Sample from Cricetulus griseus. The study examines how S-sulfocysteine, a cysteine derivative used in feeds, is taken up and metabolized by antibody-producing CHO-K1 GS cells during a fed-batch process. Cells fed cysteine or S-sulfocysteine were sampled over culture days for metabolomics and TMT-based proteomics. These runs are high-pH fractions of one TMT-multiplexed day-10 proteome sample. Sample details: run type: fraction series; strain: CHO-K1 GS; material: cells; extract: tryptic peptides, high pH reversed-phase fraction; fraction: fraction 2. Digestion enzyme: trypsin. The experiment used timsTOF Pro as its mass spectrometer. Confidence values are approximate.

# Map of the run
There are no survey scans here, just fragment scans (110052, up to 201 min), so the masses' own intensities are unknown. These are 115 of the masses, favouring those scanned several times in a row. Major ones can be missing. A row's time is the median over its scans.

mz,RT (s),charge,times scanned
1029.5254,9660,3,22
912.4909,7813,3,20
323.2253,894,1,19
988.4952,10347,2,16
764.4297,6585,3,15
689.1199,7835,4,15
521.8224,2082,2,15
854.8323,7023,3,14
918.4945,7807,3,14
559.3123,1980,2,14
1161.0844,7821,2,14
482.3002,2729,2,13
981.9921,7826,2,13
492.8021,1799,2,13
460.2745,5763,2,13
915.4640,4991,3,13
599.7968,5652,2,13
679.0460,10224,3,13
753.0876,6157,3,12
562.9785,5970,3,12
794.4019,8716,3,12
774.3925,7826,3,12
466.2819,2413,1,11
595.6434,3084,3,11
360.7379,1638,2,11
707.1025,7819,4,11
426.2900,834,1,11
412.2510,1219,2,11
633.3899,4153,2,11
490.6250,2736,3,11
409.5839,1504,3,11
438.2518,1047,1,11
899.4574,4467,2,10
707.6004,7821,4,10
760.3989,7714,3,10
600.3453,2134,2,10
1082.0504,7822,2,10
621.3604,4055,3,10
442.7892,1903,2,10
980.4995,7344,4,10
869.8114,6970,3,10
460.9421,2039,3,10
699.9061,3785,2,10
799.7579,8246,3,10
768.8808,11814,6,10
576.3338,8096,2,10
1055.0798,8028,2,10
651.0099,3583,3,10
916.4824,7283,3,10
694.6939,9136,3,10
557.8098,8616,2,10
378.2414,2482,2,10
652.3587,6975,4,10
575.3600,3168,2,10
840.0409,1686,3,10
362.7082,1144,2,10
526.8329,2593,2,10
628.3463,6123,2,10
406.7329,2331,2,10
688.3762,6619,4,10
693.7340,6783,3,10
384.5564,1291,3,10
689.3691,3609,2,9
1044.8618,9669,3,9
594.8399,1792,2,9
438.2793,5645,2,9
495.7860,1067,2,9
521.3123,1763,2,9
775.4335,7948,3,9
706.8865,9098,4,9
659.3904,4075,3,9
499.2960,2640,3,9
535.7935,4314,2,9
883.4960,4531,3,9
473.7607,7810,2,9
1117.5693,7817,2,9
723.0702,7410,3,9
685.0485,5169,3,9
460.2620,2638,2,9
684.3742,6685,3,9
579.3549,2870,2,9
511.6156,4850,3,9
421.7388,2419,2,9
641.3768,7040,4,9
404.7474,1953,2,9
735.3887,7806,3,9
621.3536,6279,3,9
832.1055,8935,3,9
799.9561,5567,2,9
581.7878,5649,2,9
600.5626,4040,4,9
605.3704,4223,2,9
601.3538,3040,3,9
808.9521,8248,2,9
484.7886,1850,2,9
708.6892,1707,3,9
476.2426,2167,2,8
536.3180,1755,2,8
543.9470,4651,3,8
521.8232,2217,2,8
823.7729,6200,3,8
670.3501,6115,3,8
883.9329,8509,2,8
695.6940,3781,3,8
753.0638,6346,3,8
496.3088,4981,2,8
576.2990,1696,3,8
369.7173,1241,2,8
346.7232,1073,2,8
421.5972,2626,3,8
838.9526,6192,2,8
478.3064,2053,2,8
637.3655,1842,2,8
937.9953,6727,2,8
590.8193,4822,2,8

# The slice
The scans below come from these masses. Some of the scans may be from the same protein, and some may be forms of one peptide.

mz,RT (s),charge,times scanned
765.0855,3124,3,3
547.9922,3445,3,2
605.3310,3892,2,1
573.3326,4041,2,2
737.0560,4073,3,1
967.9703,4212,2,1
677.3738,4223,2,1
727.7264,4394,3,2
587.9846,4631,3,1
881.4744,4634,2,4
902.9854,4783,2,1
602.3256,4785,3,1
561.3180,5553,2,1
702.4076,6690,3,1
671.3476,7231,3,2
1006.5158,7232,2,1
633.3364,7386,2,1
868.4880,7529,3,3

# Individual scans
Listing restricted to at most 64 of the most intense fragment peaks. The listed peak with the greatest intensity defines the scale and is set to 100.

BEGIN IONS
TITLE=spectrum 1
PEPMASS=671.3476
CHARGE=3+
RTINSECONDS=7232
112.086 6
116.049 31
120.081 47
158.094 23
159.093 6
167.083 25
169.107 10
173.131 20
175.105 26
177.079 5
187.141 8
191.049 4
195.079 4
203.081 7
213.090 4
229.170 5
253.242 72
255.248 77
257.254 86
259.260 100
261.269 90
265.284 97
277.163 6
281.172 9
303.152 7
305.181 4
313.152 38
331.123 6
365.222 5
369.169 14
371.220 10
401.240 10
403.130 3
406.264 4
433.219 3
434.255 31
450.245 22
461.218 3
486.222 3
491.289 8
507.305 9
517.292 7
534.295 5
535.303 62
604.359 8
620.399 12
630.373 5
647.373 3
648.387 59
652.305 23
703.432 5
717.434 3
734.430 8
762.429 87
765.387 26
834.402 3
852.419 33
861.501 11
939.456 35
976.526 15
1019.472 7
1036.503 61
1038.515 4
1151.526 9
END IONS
Match: [+304.2071]-ETLNVDPSSLSDQFR
Match probability: 99%
From: Protein transport protein sec16 (Sec16a, A0A8C2N124)
Peaks accounted for:
- 112.086: imm. R-NH3
- 120.081: imm. F
- 158.094: y1-NH3
- 331.123: SDQ internal
- 406.264: a1
- 433.219: y3-NH3
- 434.255: b1
- 450.245: y3
- 507.305: a2
- 517.292: b2-H2O
- 535.303: b2
- 630.373: b3-H2O
- 648.387: b3
- 652.305: y5
- 734.430: a4
- 762.429: b4
- 765.387: y6
- 834.402: y7-H2O
- 852.419: y7
- 861.501: b5
- 939.456: y8
- 976.526: b6
- 1019.472: y9-NH3
- 1036.503: y9
- 1151.526: y10

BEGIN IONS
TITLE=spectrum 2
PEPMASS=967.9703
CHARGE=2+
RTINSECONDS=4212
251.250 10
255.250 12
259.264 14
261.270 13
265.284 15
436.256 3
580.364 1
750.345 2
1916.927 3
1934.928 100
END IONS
Match: [+304.2071]-MPAASTC[+57.0215]C[+57.0215]GDEK[+304.2071]
Match probability: 60%
From: Protein transport protein sec16 (Sec16a, A0A8C2N124), if the peptide is right
Peaks accounted for:
- 436.256: b1
- 580.364: y2
- 750.345: y11²⁺
- 1934.928: p

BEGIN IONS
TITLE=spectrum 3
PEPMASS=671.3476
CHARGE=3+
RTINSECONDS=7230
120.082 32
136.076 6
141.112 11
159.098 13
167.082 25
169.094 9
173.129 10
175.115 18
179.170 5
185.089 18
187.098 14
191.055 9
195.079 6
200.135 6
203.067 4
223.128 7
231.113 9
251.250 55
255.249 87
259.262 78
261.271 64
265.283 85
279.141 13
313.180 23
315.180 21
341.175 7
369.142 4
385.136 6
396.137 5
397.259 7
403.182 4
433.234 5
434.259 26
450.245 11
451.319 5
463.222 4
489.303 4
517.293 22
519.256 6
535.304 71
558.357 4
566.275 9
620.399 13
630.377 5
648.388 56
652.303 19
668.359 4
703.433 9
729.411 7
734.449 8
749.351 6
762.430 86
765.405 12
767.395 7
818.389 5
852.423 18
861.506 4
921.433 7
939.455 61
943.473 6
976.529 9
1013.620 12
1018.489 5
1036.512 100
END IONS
The same precursor as scan 1 and at about the same time. Recurring here: that scan's b4, b5, b6, y3, y5, y7, y8 and y9.
Match: [+304.2071]-ETLNVDPSSLSDQFR
Match probability: 99%
From: Protein transport protein sec16 (Sec16a, A0A8C2N124)
Peaks accounted for:
- 120.082: imm. F
- 203.067: SD internal
- 403.182: SLSD internal
- 434.259: b1
- 450.245: y3
- 517.293: b2-H2O
- 535.304: b2
- 620.399: a3
- 630.377: b3-H2O
- 648.388: b3
- 652.303: y5
- 762.430: b4
- 852.423: y7
- 861.506: b5
- 921.433: y8-H2O
- 939.455: y8
- 976.529: b6
- 1018.489: y9-H2O
- 1036.512: y9

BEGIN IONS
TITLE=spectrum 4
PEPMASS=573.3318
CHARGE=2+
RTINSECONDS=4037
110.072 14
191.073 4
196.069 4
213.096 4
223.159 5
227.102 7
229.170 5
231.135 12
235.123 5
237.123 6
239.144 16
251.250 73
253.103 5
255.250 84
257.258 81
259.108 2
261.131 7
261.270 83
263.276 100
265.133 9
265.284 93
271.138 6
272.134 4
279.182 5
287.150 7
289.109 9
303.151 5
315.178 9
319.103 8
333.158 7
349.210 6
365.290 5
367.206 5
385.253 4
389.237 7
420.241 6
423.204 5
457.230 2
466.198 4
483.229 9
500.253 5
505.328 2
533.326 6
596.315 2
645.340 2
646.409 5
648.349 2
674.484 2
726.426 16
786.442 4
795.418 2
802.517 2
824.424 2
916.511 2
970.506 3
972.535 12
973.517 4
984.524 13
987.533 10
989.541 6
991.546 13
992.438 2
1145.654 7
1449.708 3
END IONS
Match: [+304.2071]-DILPNNR
Match probability: 80%
From: Tripeptidyl-peptidase 2 (Tpp2, A0A8C2M662), if the peptide is right
Peaks accounted for:
- 272.134: y2-NH3
- 420.241: b1
- 483.229: y4-NH3
- 500.253: y4
- 505.328: a2
- 533.326: b2
- 596.315: y5-NH3
- 646.409: b3
- 726.426: y6
- 1145.654: p

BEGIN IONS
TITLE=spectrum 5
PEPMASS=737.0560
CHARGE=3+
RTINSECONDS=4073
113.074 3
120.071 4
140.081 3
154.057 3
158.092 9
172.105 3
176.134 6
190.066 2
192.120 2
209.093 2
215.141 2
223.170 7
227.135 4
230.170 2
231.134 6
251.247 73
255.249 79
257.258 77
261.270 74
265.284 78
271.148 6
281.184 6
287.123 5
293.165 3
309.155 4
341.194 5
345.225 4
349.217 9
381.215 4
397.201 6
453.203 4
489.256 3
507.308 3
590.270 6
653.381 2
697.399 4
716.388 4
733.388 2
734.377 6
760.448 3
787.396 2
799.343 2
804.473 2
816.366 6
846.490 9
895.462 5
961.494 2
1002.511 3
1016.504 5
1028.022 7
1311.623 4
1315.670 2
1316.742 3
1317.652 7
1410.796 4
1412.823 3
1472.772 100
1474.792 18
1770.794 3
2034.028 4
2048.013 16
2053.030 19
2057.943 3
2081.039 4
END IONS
Match: [+304.2071]-DAGADLNK[+304.2071]PEPTC[+57.0215]GR
Match probability: 90%
From: NF-kappa-B inhibitor beta isoform X2 (Nfkbib, A0A3L7H7N2)
Peaks accounted for:
- 158.092: y1-NH3
- 287.123: y5-NH3²⁺
- 590.270: y5
- 697.399: b8²⁺
- 787.396: y11-NH3²⁺
- 799.343: y7-NH3
- 816.366: y7
- 895.462: y14²⁺
- 961.494: b7

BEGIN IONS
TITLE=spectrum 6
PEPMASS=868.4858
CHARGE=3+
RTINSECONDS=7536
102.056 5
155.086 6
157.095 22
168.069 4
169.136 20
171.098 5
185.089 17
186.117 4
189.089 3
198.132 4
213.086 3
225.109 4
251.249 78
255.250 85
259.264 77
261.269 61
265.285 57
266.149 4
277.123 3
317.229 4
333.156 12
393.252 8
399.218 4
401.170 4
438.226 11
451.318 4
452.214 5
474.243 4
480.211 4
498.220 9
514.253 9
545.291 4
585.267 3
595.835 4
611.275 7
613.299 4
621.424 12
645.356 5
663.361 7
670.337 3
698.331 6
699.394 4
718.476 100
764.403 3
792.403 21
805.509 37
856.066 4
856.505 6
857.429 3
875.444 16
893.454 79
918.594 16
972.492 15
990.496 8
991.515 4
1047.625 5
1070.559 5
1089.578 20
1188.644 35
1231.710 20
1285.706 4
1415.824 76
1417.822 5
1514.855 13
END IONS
Match: [+304.2071]-GVDSETPVVPSPSEISPGLK[+304.2071]
Match probability: 99%
From: Nucleolar protein 1 (Nop2, G3GUM9)
Peaks accounted for:
- 102.056: imm. E
- 451.318: y1
- 498.220: PSPSE internal
- 514.253: PSEIS internal
- 621.424: y3
- 645.356: b4-H2O
- 663.361: b4
- 699.394: y11-H2O²⁺
- 718.476: y4
- 792.403: b5
- 805.509: y5
- 875.444: b6-H2O
- 893.454: b6
- 918.594: y6
- 972.492: b7-H2O
- 990.496: b7
- 1047.625: y7
- 1089.578: b8
- 1188.644: b9
- 1231.710: y9
- 1285.706: b10
- 1415.824: y11
- 1514.855: y12

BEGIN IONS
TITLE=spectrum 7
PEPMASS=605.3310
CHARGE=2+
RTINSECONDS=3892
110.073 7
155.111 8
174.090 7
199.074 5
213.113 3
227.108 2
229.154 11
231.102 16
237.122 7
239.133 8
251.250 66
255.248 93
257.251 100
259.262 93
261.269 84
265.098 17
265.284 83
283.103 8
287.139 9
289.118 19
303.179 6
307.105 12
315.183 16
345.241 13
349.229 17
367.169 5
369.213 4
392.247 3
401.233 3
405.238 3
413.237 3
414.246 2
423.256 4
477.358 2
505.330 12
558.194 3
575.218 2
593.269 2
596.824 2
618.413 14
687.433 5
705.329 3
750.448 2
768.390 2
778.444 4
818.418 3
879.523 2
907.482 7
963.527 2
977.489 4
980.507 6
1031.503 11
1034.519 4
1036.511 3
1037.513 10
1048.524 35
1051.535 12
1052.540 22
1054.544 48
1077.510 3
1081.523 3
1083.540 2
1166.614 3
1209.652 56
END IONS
Match: [+304.2071]-SLLC[+57.0215]EQR
Match probability: 90%
From: Vacuolar protein sorting-associated protein 33A (Vps33a, A0A8C2MQU4)
Peaks accounted for:
- 303.179: y2
- 392.247: b1
- 505.330: b2
- 575.218: y4-NH3
- 596.824: p-NH3²⁺
- 618.413: b3
- 705.329: y5
- 750.448: a4
- 778.444: b4
- 818.418: y6
- 907.482: b5
- 1209.652: p

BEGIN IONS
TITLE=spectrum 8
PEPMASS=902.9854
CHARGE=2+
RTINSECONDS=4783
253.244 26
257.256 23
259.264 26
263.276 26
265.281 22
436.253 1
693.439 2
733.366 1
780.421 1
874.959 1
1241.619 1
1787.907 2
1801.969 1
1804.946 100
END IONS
Match: [+304.2071]-DAQDQYSLEK[+304.2071]
Match probability: 60%
From: Protein transport protein sec16 (Sec16a, A0A8C2N124), if the peptide is right
Peaks accounted for:
- 693.439: y3
- 1804.946: p

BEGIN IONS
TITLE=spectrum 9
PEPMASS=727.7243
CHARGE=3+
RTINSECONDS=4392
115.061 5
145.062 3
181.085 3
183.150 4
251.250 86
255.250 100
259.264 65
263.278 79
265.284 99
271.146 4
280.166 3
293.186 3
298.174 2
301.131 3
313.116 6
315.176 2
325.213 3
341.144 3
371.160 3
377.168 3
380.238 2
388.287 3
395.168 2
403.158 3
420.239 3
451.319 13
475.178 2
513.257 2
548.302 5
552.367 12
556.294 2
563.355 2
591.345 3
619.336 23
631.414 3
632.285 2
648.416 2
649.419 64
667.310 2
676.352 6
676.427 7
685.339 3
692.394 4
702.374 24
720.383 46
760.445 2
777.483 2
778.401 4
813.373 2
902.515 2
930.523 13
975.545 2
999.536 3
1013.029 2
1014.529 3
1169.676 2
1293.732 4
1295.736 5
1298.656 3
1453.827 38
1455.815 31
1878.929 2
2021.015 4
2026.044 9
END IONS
Match: [+304.2071]-DQATPLSENSGQPTK[+304.2071]
Match probability: 99%
From: Nucleolar protein 1 (Nop2, G3GUM9)
Peaks accounted for:
- 280.166: PLS-H2O internal
- 298.174: PLS internal
- 325.213: y3²⁺
- 380.238: y4-H2O²⁺
- 420.239: b1
- 451.319: y1
- 548.302: b2
- 552.367: y2
- 591.345: a3
- 619.336: b3
- 631.414: y3-H2O
- 649.419: y3
- 702.374: b4-H2O
- 720.383: b4
- 760.445: y4-NH3
- 777.483: y4
- 930.523: b6
- 999.536: b7-H2O

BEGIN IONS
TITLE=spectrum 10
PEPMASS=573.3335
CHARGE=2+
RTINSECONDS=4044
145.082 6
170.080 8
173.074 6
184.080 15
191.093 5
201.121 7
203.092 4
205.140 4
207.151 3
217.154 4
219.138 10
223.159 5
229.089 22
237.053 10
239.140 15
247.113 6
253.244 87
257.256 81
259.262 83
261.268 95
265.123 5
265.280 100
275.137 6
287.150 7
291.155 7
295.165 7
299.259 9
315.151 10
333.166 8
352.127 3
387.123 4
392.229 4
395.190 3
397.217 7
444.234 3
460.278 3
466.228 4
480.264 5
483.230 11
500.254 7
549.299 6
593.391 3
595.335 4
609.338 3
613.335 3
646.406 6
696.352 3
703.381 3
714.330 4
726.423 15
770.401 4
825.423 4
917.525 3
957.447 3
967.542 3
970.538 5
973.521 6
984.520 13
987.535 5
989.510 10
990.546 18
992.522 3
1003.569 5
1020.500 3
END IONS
Match: [+304.2071]-DILPNNR
Match probability: 90%
From: Tripeptidyl-peptidase 2 (Tpp2, A0A8C2M662)
Peaks accounted for:
- 483.230: y4-NH3
- 500.254: y4
- 613.335: y5
- 646.406: b3
- 726.423: y6

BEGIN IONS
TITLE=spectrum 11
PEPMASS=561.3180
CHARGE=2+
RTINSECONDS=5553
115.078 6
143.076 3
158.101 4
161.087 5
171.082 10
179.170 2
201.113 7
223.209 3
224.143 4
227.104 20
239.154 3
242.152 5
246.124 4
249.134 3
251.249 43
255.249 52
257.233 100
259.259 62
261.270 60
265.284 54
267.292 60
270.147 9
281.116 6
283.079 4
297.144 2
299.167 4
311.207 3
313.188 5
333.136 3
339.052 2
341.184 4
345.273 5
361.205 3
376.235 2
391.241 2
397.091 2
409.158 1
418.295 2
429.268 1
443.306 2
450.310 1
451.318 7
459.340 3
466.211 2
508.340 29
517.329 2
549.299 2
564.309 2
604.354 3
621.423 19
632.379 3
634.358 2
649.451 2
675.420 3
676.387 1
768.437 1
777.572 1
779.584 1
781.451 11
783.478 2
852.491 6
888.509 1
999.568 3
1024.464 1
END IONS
Match: [+42.0106]-AGVAC[+57.0215]LGK[+304.2071]
Match probability: 90%
From: NF-kappa-B inhibitor beta isoform X2 (Nfkbib, A0A3L7H7N2)
Peaks accounted for:
- 242.152: a3
- 270.147: b3
- 313.188: a4
- 341.184: b4
- 451.318: y1
- 508.340: y2
- 621.423: y3
- 781.451: y4
- 852.491: y5

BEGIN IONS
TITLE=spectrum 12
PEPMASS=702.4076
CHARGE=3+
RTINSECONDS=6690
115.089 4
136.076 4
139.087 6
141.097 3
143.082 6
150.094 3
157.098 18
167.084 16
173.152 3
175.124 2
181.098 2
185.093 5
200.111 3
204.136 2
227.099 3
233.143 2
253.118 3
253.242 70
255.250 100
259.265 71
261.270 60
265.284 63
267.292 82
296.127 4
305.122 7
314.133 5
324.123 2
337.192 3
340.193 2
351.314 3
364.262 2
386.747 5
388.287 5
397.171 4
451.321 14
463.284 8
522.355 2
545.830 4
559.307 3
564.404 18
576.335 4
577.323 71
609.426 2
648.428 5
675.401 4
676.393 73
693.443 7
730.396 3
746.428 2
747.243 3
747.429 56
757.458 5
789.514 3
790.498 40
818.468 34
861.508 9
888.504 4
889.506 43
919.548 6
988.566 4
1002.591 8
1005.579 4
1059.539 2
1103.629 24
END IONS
Match: [+304.2071]-TGNVAAAIPSEPELK[+304.2071]
Match probability: 99%
From: Nucleolar protein 1 (Nop2, G3GUM9)
Peaks accounted for:
- 143.082: AA internal
- 157.098: PS-CO internal
- 185.093: PS internal
- 314.133: PSE internal
- 386.747: y4-H2O²⁺
- 451.321: y1
- 463.284: b2
- 559.307: b3-H2O
- 564.404: y2
- 577.323: b3
- 676.393: b4
- 693.443: y3
- 730.396: b5-NH3
- 747.429: b5
- 790.498: y4
- 818.468: b6
- 861.508: a7
- 889.506: b7
- 919.548: y5
- 988.566: y6-H2O
- 1002.591: b8
- 1103.629: y7

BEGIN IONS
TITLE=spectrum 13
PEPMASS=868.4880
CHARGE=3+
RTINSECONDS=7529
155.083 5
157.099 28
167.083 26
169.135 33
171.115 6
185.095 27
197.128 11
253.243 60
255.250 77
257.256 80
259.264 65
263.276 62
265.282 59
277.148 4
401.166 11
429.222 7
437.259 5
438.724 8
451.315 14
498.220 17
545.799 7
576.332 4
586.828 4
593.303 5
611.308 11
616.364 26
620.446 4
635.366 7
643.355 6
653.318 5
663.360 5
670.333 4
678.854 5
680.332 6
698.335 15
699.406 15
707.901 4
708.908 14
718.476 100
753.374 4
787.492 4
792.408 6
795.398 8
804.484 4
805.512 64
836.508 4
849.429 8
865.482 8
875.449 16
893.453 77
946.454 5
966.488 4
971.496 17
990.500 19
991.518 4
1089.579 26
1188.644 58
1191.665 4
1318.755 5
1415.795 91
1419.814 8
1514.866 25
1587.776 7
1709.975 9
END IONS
The same precursor as scan 6 and at about the same time. The peaks in common include that scan's b7, b8, b9, y1, y4, y5, y11 and y12.
Match: [+304.2071]-GVDSETPVVPSPSEISPGLK[+304.2071]
Match probability: 99%
From: Nucleolar protein 1 (Nop2, G3GUM9)
Peaks accounted for:
- 155.083: PG internal
- 169.135: PV-CO internal
- 197.128: PV internal
- 401.166: SPSE internal
- 451.315: y1
- 498.220: PSPSE internal
- 576.332: b3
- 616.364: y9²⁺
- 635.366: a4
- 663.360: b4
- 699.406: y11-H2O²⁺
- 718.476: y4
- 787.492: y5-H2O
- 792.408: b5
- 805.512: y5
- 875.449: b6-H2O
- 893.453: b6
- 990.500: b7
- 1089.579: b8
- 1188.644: b9
- 1318.755: y10
- 1415.795: y11
- 1514.866: y12

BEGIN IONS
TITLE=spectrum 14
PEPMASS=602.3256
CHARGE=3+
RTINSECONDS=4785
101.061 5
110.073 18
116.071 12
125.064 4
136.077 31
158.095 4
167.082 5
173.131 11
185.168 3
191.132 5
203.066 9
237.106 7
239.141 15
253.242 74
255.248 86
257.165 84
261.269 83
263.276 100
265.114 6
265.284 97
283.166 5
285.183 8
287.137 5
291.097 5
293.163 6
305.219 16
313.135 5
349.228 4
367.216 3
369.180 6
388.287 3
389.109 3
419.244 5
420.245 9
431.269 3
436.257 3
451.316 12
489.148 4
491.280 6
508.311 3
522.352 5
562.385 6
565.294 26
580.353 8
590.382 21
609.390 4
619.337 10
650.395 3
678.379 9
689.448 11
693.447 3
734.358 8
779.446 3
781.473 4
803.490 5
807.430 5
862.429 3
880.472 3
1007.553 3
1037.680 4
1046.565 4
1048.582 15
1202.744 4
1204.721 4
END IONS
Match: [+304.2071]-DAQDQYSLEK[+304.2071]
Match probability: 90%
From: Protein transport protein sec16 (Sec16a, A0A8C2N124)
Peaks accounted for:
- 136.077: imm. Y
- 420.245: b1
- 451.316: y1
- 491.280: b2
- 580.353: y2
- 619.337: b3
- 693.447: y3
- 734.358: b4
- 862.429: b5

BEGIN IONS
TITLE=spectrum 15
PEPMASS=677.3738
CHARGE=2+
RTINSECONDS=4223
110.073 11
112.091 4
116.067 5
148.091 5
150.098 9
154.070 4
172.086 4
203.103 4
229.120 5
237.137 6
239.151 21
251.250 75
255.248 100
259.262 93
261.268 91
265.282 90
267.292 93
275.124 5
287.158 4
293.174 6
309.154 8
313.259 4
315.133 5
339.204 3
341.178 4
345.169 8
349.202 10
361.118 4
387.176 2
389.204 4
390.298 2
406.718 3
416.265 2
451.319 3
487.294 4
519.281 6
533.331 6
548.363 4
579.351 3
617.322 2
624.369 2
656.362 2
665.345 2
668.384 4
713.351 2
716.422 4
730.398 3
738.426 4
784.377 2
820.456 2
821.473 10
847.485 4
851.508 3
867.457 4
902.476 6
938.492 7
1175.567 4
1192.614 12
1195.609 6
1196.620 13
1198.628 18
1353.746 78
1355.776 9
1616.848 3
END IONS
Match: [+304.2071]-FATNEAIQR
Match probability: 90%
From: Protein transport protein sec16 (Sec16a, A0A8C2N124)
Peaks accounted for:
- 416.265: y3
- 487.294: y4
- 624.369: b3
- 668.384: p-H2O²⁺
- 713.351: y6-NH3
- 730.398: y6
- 867.457: b5
- 902.476: y8
- 938.492: b6
- 1353.746: p

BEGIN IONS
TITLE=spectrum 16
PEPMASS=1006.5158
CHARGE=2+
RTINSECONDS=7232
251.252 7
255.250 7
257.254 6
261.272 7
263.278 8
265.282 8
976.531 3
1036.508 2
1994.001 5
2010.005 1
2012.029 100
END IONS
Match: [+304.2071]-ETLNVDPSSLSDQFR
Match probability: 60%
From: Protein transport protein sec16 (Sec16a, A0A8C2N124), if the peptide is right
Peaks accounted for:
- 976.531: b6
- 1036.508: y9
- 2012.029: p

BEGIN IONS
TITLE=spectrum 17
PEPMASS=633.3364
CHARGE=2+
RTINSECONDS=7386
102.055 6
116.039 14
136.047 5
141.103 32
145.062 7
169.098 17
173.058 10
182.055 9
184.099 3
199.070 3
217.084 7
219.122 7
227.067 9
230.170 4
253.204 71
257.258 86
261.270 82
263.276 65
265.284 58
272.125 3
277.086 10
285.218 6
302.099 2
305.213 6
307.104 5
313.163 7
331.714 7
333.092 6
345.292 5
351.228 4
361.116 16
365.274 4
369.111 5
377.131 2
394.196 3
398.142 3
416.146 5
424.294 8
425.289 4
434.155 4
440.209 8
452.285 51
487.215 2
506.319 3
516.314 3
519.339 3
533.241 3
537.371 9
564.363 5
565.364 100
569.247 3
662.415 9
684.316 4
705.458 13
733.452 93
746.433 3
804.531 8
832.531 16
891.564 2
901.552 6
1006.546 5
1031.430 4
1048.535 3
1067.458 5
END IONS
Match: [+304.2071]-FLPAVGDEN
Match probability: 98%
From: Nucleolar protein 1 (Nop2, G3GUM9)
Peaks accounted for:
- 102.055: imm. E
- 272.125: VGD internal
- 302.099: GDE internal
- 305.213: whole tag
- 377.131: y3
- 416.146: y4-H2O
- 424.294: a1
- 434.155: y4
- 452.285: b1
- 537.371: a2
- 565.364: b2
- 662.415: b3
- 705.458: a4
- 733.452: b4
- 804.531: a5
- 832.531: b5

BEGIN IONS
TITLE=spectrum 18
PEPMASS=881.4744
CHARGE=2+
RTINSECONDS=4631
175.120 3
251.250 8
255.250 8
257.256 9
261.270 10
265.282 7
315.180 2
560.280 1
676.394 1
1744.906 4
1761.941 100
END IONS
Match: [+304.2071]-NTGVILANDANAER
Match probability: 60%
From: Nucleolar protein 1 (Nop2, G3GUM9), if the peptide is right
Peaks accounted for:
- 175.120: y1
- 560.280: y5
- 676.394: b4
- 1761.941: p

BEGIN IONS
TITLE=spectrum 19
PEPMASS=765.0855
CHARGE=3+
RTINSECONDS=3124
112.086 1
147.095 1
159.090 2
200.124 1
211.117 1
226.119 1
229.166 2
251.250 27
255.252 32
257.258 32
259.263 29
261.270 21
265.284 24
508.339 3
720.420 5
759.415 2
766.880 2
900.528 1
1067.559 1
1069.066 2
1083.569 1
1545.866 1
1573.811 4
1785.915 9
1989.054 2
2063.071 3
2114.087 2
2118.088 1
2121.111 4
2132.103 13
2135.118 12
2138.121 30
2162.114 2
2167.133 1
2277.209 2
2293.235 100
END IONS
Match: [+304.2071]-AQVSARPQESSQPDGK[+304.2071]
Match probability: 60%
From: Nucleolar protein 1 (Nop2, G3GUM9), if the peptide is right
Peaks accounted for:
- 112.086: imm. R-NH3
- 508.339: y2
- 720.420: y4
- 759.415: p-NH3³⁺
- 900.528: b6-NH3
- 1573.811: b12
- 1785.915: b14
- 2293.235: p

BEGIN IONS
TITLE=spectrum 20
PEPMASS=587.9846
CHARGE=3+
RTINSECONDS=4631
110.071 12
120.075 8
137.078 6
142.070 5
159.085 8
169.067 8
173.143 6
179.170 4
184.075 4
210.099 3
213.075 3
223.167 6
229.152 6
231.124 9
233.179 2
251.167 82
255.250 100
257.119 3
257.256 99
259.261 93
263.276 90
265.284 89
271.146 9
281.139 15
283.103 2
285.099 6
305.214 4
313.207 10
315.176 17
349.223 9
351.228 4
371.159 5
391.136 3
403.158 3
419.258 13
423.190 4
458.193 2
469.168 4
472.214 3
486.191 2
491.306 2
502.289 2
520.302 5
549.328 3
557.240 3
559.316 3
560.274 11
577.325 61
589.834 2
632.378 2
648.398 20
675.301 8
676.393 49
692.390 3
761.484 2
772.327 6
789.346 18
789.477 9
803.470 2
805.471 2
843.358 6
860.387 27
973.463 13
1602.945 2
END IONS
Match: [+304.2071]-NTGVILANDANAER
Match probability: 99%
From: Nucleolar protein 1 (Nop2, G3GUM9)
Peaks accounted for:
- 305.214: whole tag
- 419.258: b1
- 472.214: y4-NH3
- 502.289: b2-H2O
- 520.302: b2
- 549.328: a3
- 559.316: b3-H2O
- 560.274: y5
- 577.325: b3
- 648.398: a4
- 675.301: y6
- 676.393: b4
- 761.484: a5
- 772.327: y7-NH3
- 789.346: y7
- 789.477: b5
- 843.358: y8-NH3
- 860.387: y8
- 973.463: y9

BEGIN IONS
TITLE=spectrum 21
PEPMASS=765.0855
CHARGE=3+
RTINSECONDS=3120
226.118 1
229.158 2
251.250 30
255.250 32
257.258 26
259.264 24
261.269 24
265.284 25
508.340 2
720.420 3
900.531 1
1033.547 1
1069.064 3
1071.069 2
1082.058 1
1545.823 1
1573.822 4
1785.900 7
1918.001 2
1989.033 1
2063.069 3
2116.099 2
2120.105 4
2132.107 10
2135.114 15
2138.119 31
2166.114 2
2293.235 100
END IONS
Match: [+304.2071]-AQVSARPQESSQPDGK[+304.2071]
Match probability: 60%
From: Nucleolar protein 1 (Nop2, G3GUM9), if the peptide is right
Peaks accounted for:
- 508.340: y2
- 720.420: y4
- 1545.823: a12
- 1573.822: b12
- 1785.900: b14
- 1918.001: y15
- 2293.235: p

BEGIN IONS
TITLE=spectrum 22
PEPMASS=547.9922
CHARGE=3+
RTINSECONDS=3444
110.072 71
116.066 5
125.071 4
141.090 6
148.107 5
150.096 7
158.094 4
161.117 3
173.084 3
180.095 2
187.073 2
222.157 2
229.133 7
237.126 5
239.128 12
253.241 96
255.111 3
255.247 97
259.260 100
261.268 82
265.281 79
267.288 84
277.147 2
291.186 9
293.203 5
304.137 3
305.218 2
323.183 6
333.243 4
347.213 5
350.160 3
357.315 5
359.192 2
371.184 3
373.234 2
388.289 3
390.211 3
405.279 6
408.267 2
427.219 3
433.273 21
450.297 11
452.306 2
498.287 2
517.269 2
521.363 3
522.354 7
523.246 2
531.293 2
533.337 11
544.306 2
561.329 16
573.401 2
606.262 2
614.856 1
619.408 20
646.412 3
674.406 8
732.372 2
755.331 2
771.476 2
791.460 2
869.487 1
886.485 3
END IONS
Match: [+304.2071]-QQLPDHPAK[+304.2071]
Match probability: 99%
From: Nucleolar protein 1 (Nop2, G3GUM9)
Peaks accounted for:
- 110.072: imm. H
- 405.279: a1
- 433.273: b1
- 522.354: y2
- 533.337: a2
- 544.306: b2-NH3
- 561.329: b2
- 619.408: y3
- 646.412: a3
- 674.406: b3
- 771.476: b4
- 886.485: b5

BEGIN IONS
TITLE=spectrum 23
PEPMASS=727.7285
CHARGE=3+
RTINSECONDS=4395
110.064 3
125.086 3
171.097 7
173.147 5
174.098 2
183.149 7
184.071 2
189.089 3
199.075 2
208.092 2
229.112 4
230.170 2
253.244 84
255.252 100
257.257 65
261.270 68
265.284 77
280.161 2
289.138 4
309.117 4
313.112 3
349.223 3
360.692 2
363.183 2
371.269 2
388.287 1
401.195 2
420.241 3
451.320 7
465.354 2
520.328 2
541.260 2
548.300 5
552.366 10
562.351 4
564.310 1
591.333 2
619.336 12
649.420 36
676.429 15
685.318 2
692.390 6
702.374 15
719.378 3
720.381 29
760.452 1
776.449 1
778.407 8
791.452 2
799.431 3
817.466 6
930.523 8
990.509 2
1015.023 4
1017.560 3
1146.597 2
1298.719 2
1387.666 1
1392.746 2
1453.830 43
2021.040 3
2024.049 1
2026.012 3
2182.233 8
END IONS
The same precursor as scan 9 and at about the same time. Shared peaks include scan 9's b1, b2, b3, b4, b6, y1, y2 and y3.
Match: [+304.2071]-DQATPLSENSGQPTK[+304.2071]
Match probability: 99%
From: Nucleolar protein 1 (Nop2, G3GUM9)
Peaks accounted for:
- 420.241: b1
- 451.320: y1
- 541.260: PLSEN internal
- 548.300: b2
- 552.366: y2
- 619.336: b3
- 649.420: y3
- 692.390: a4
- 702.374: b4-H2O
- 720.381: b4
- 760.452: y4-NH3
- 799.431: b5-H2O
- 817.466: y5-NH3
- 930.523: b6
- 1017.560: b7
- 1146.597: b8
- 1387.666: b11-NH3

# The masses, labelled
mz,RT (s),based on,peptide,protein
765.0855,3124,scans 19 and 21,[+304.2071]-AQVSARPQESSQPDGK[+304.2071] (uncertain),"Nop2, if the peptide is right"
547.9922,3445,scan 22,[+304.2071]-QQLPDHPAK[+304.2071],Nop2
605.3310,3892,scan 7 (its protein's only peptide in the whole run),[+304.2071]-SLLC[+57.0215]EQR,Vps33a (rests on one peptide)
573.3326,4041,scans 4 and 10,[+304.2071]-DILPNNR,Tpp2
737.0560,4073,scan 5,[+304.2071]-DAGADLNK[+304.2071]PEPTC[+57.0215]GR,Nfkbib
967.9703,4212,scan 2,[+304.2071]-MPAASTC[+57.0215]C[+57.0215]GDEK[+304.2071] (uncertain),"Sec16a, if the peptide is right"
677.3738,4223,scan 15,[+304.2071]-FATNEAIQR,Sec16a
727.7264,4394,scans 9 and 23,[+304.2071]-DQATPLSENSGQPTK[+304.2071],Nop2
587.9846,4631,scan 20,[+304.2071]-NTGVILANDANAER,Nop2
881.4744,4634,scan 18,[+304.2071]-NTGVILANDANAER (uncertain),"Nop2, if the peptide is right"
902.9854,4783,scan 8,[+304.2071]-DAQDQYSLEK[+304.2071] (uncertain),"Sec16a, if the peptide is right"
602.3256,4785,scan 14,[+304.2071]-DAQDQYSLEK[+304.2071],Sec16a
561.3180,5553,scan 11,[+42.0106]-AGVAC[+57.0215]LGK[+304.2071],Nfkbib
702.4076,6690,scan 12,[+304.2071]-TGNVAAAIPSEPELK[+304.2071],Nop2
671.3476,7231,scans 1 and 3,[+304.2071]-ETLNVDPSSLSDQFR,Sec16a
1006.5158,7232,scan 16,[+304.2071]-ETLNVDPSSLSDQFR (uncertain),"Sec16a, if the peptide is right"
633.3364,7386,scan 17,[+304.2071]-FLPAVGDEN,Nop2
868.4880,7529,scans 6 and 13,[+304.2071]-GVDSETPVVPSPSEISPGLK[+304.2071],Nop2

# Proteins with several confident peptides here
- Scans 1, 3, 14 and 15: 3 peptides of Protein transport protein sec16 (Sec16a, A0A8C2N124). These scans cover residues 491-505, 1068-1077 and 1794-1802 of its 2372 residues. Scans 2, 8 and 16 may belong here too.
- Scans 5 and 11: 2 peptides of NF-kappa-B inhibitor beta isoform X2 (Nfkbib, A0A3L7H7N2). These scans cover residues 2-9 and 228-242 of its 359 residues.
- Scans 6, 9, 12, 13, 17, 20, 22 and 23: 6 peptides of Nucleolar protein 1 (Nop2, G3GUM9). These scans cover residues 32-40, 390-403, 578-607, 703-722 and 739-747 of its 790 residues. Scans 18, 19 and 21 may belong here too.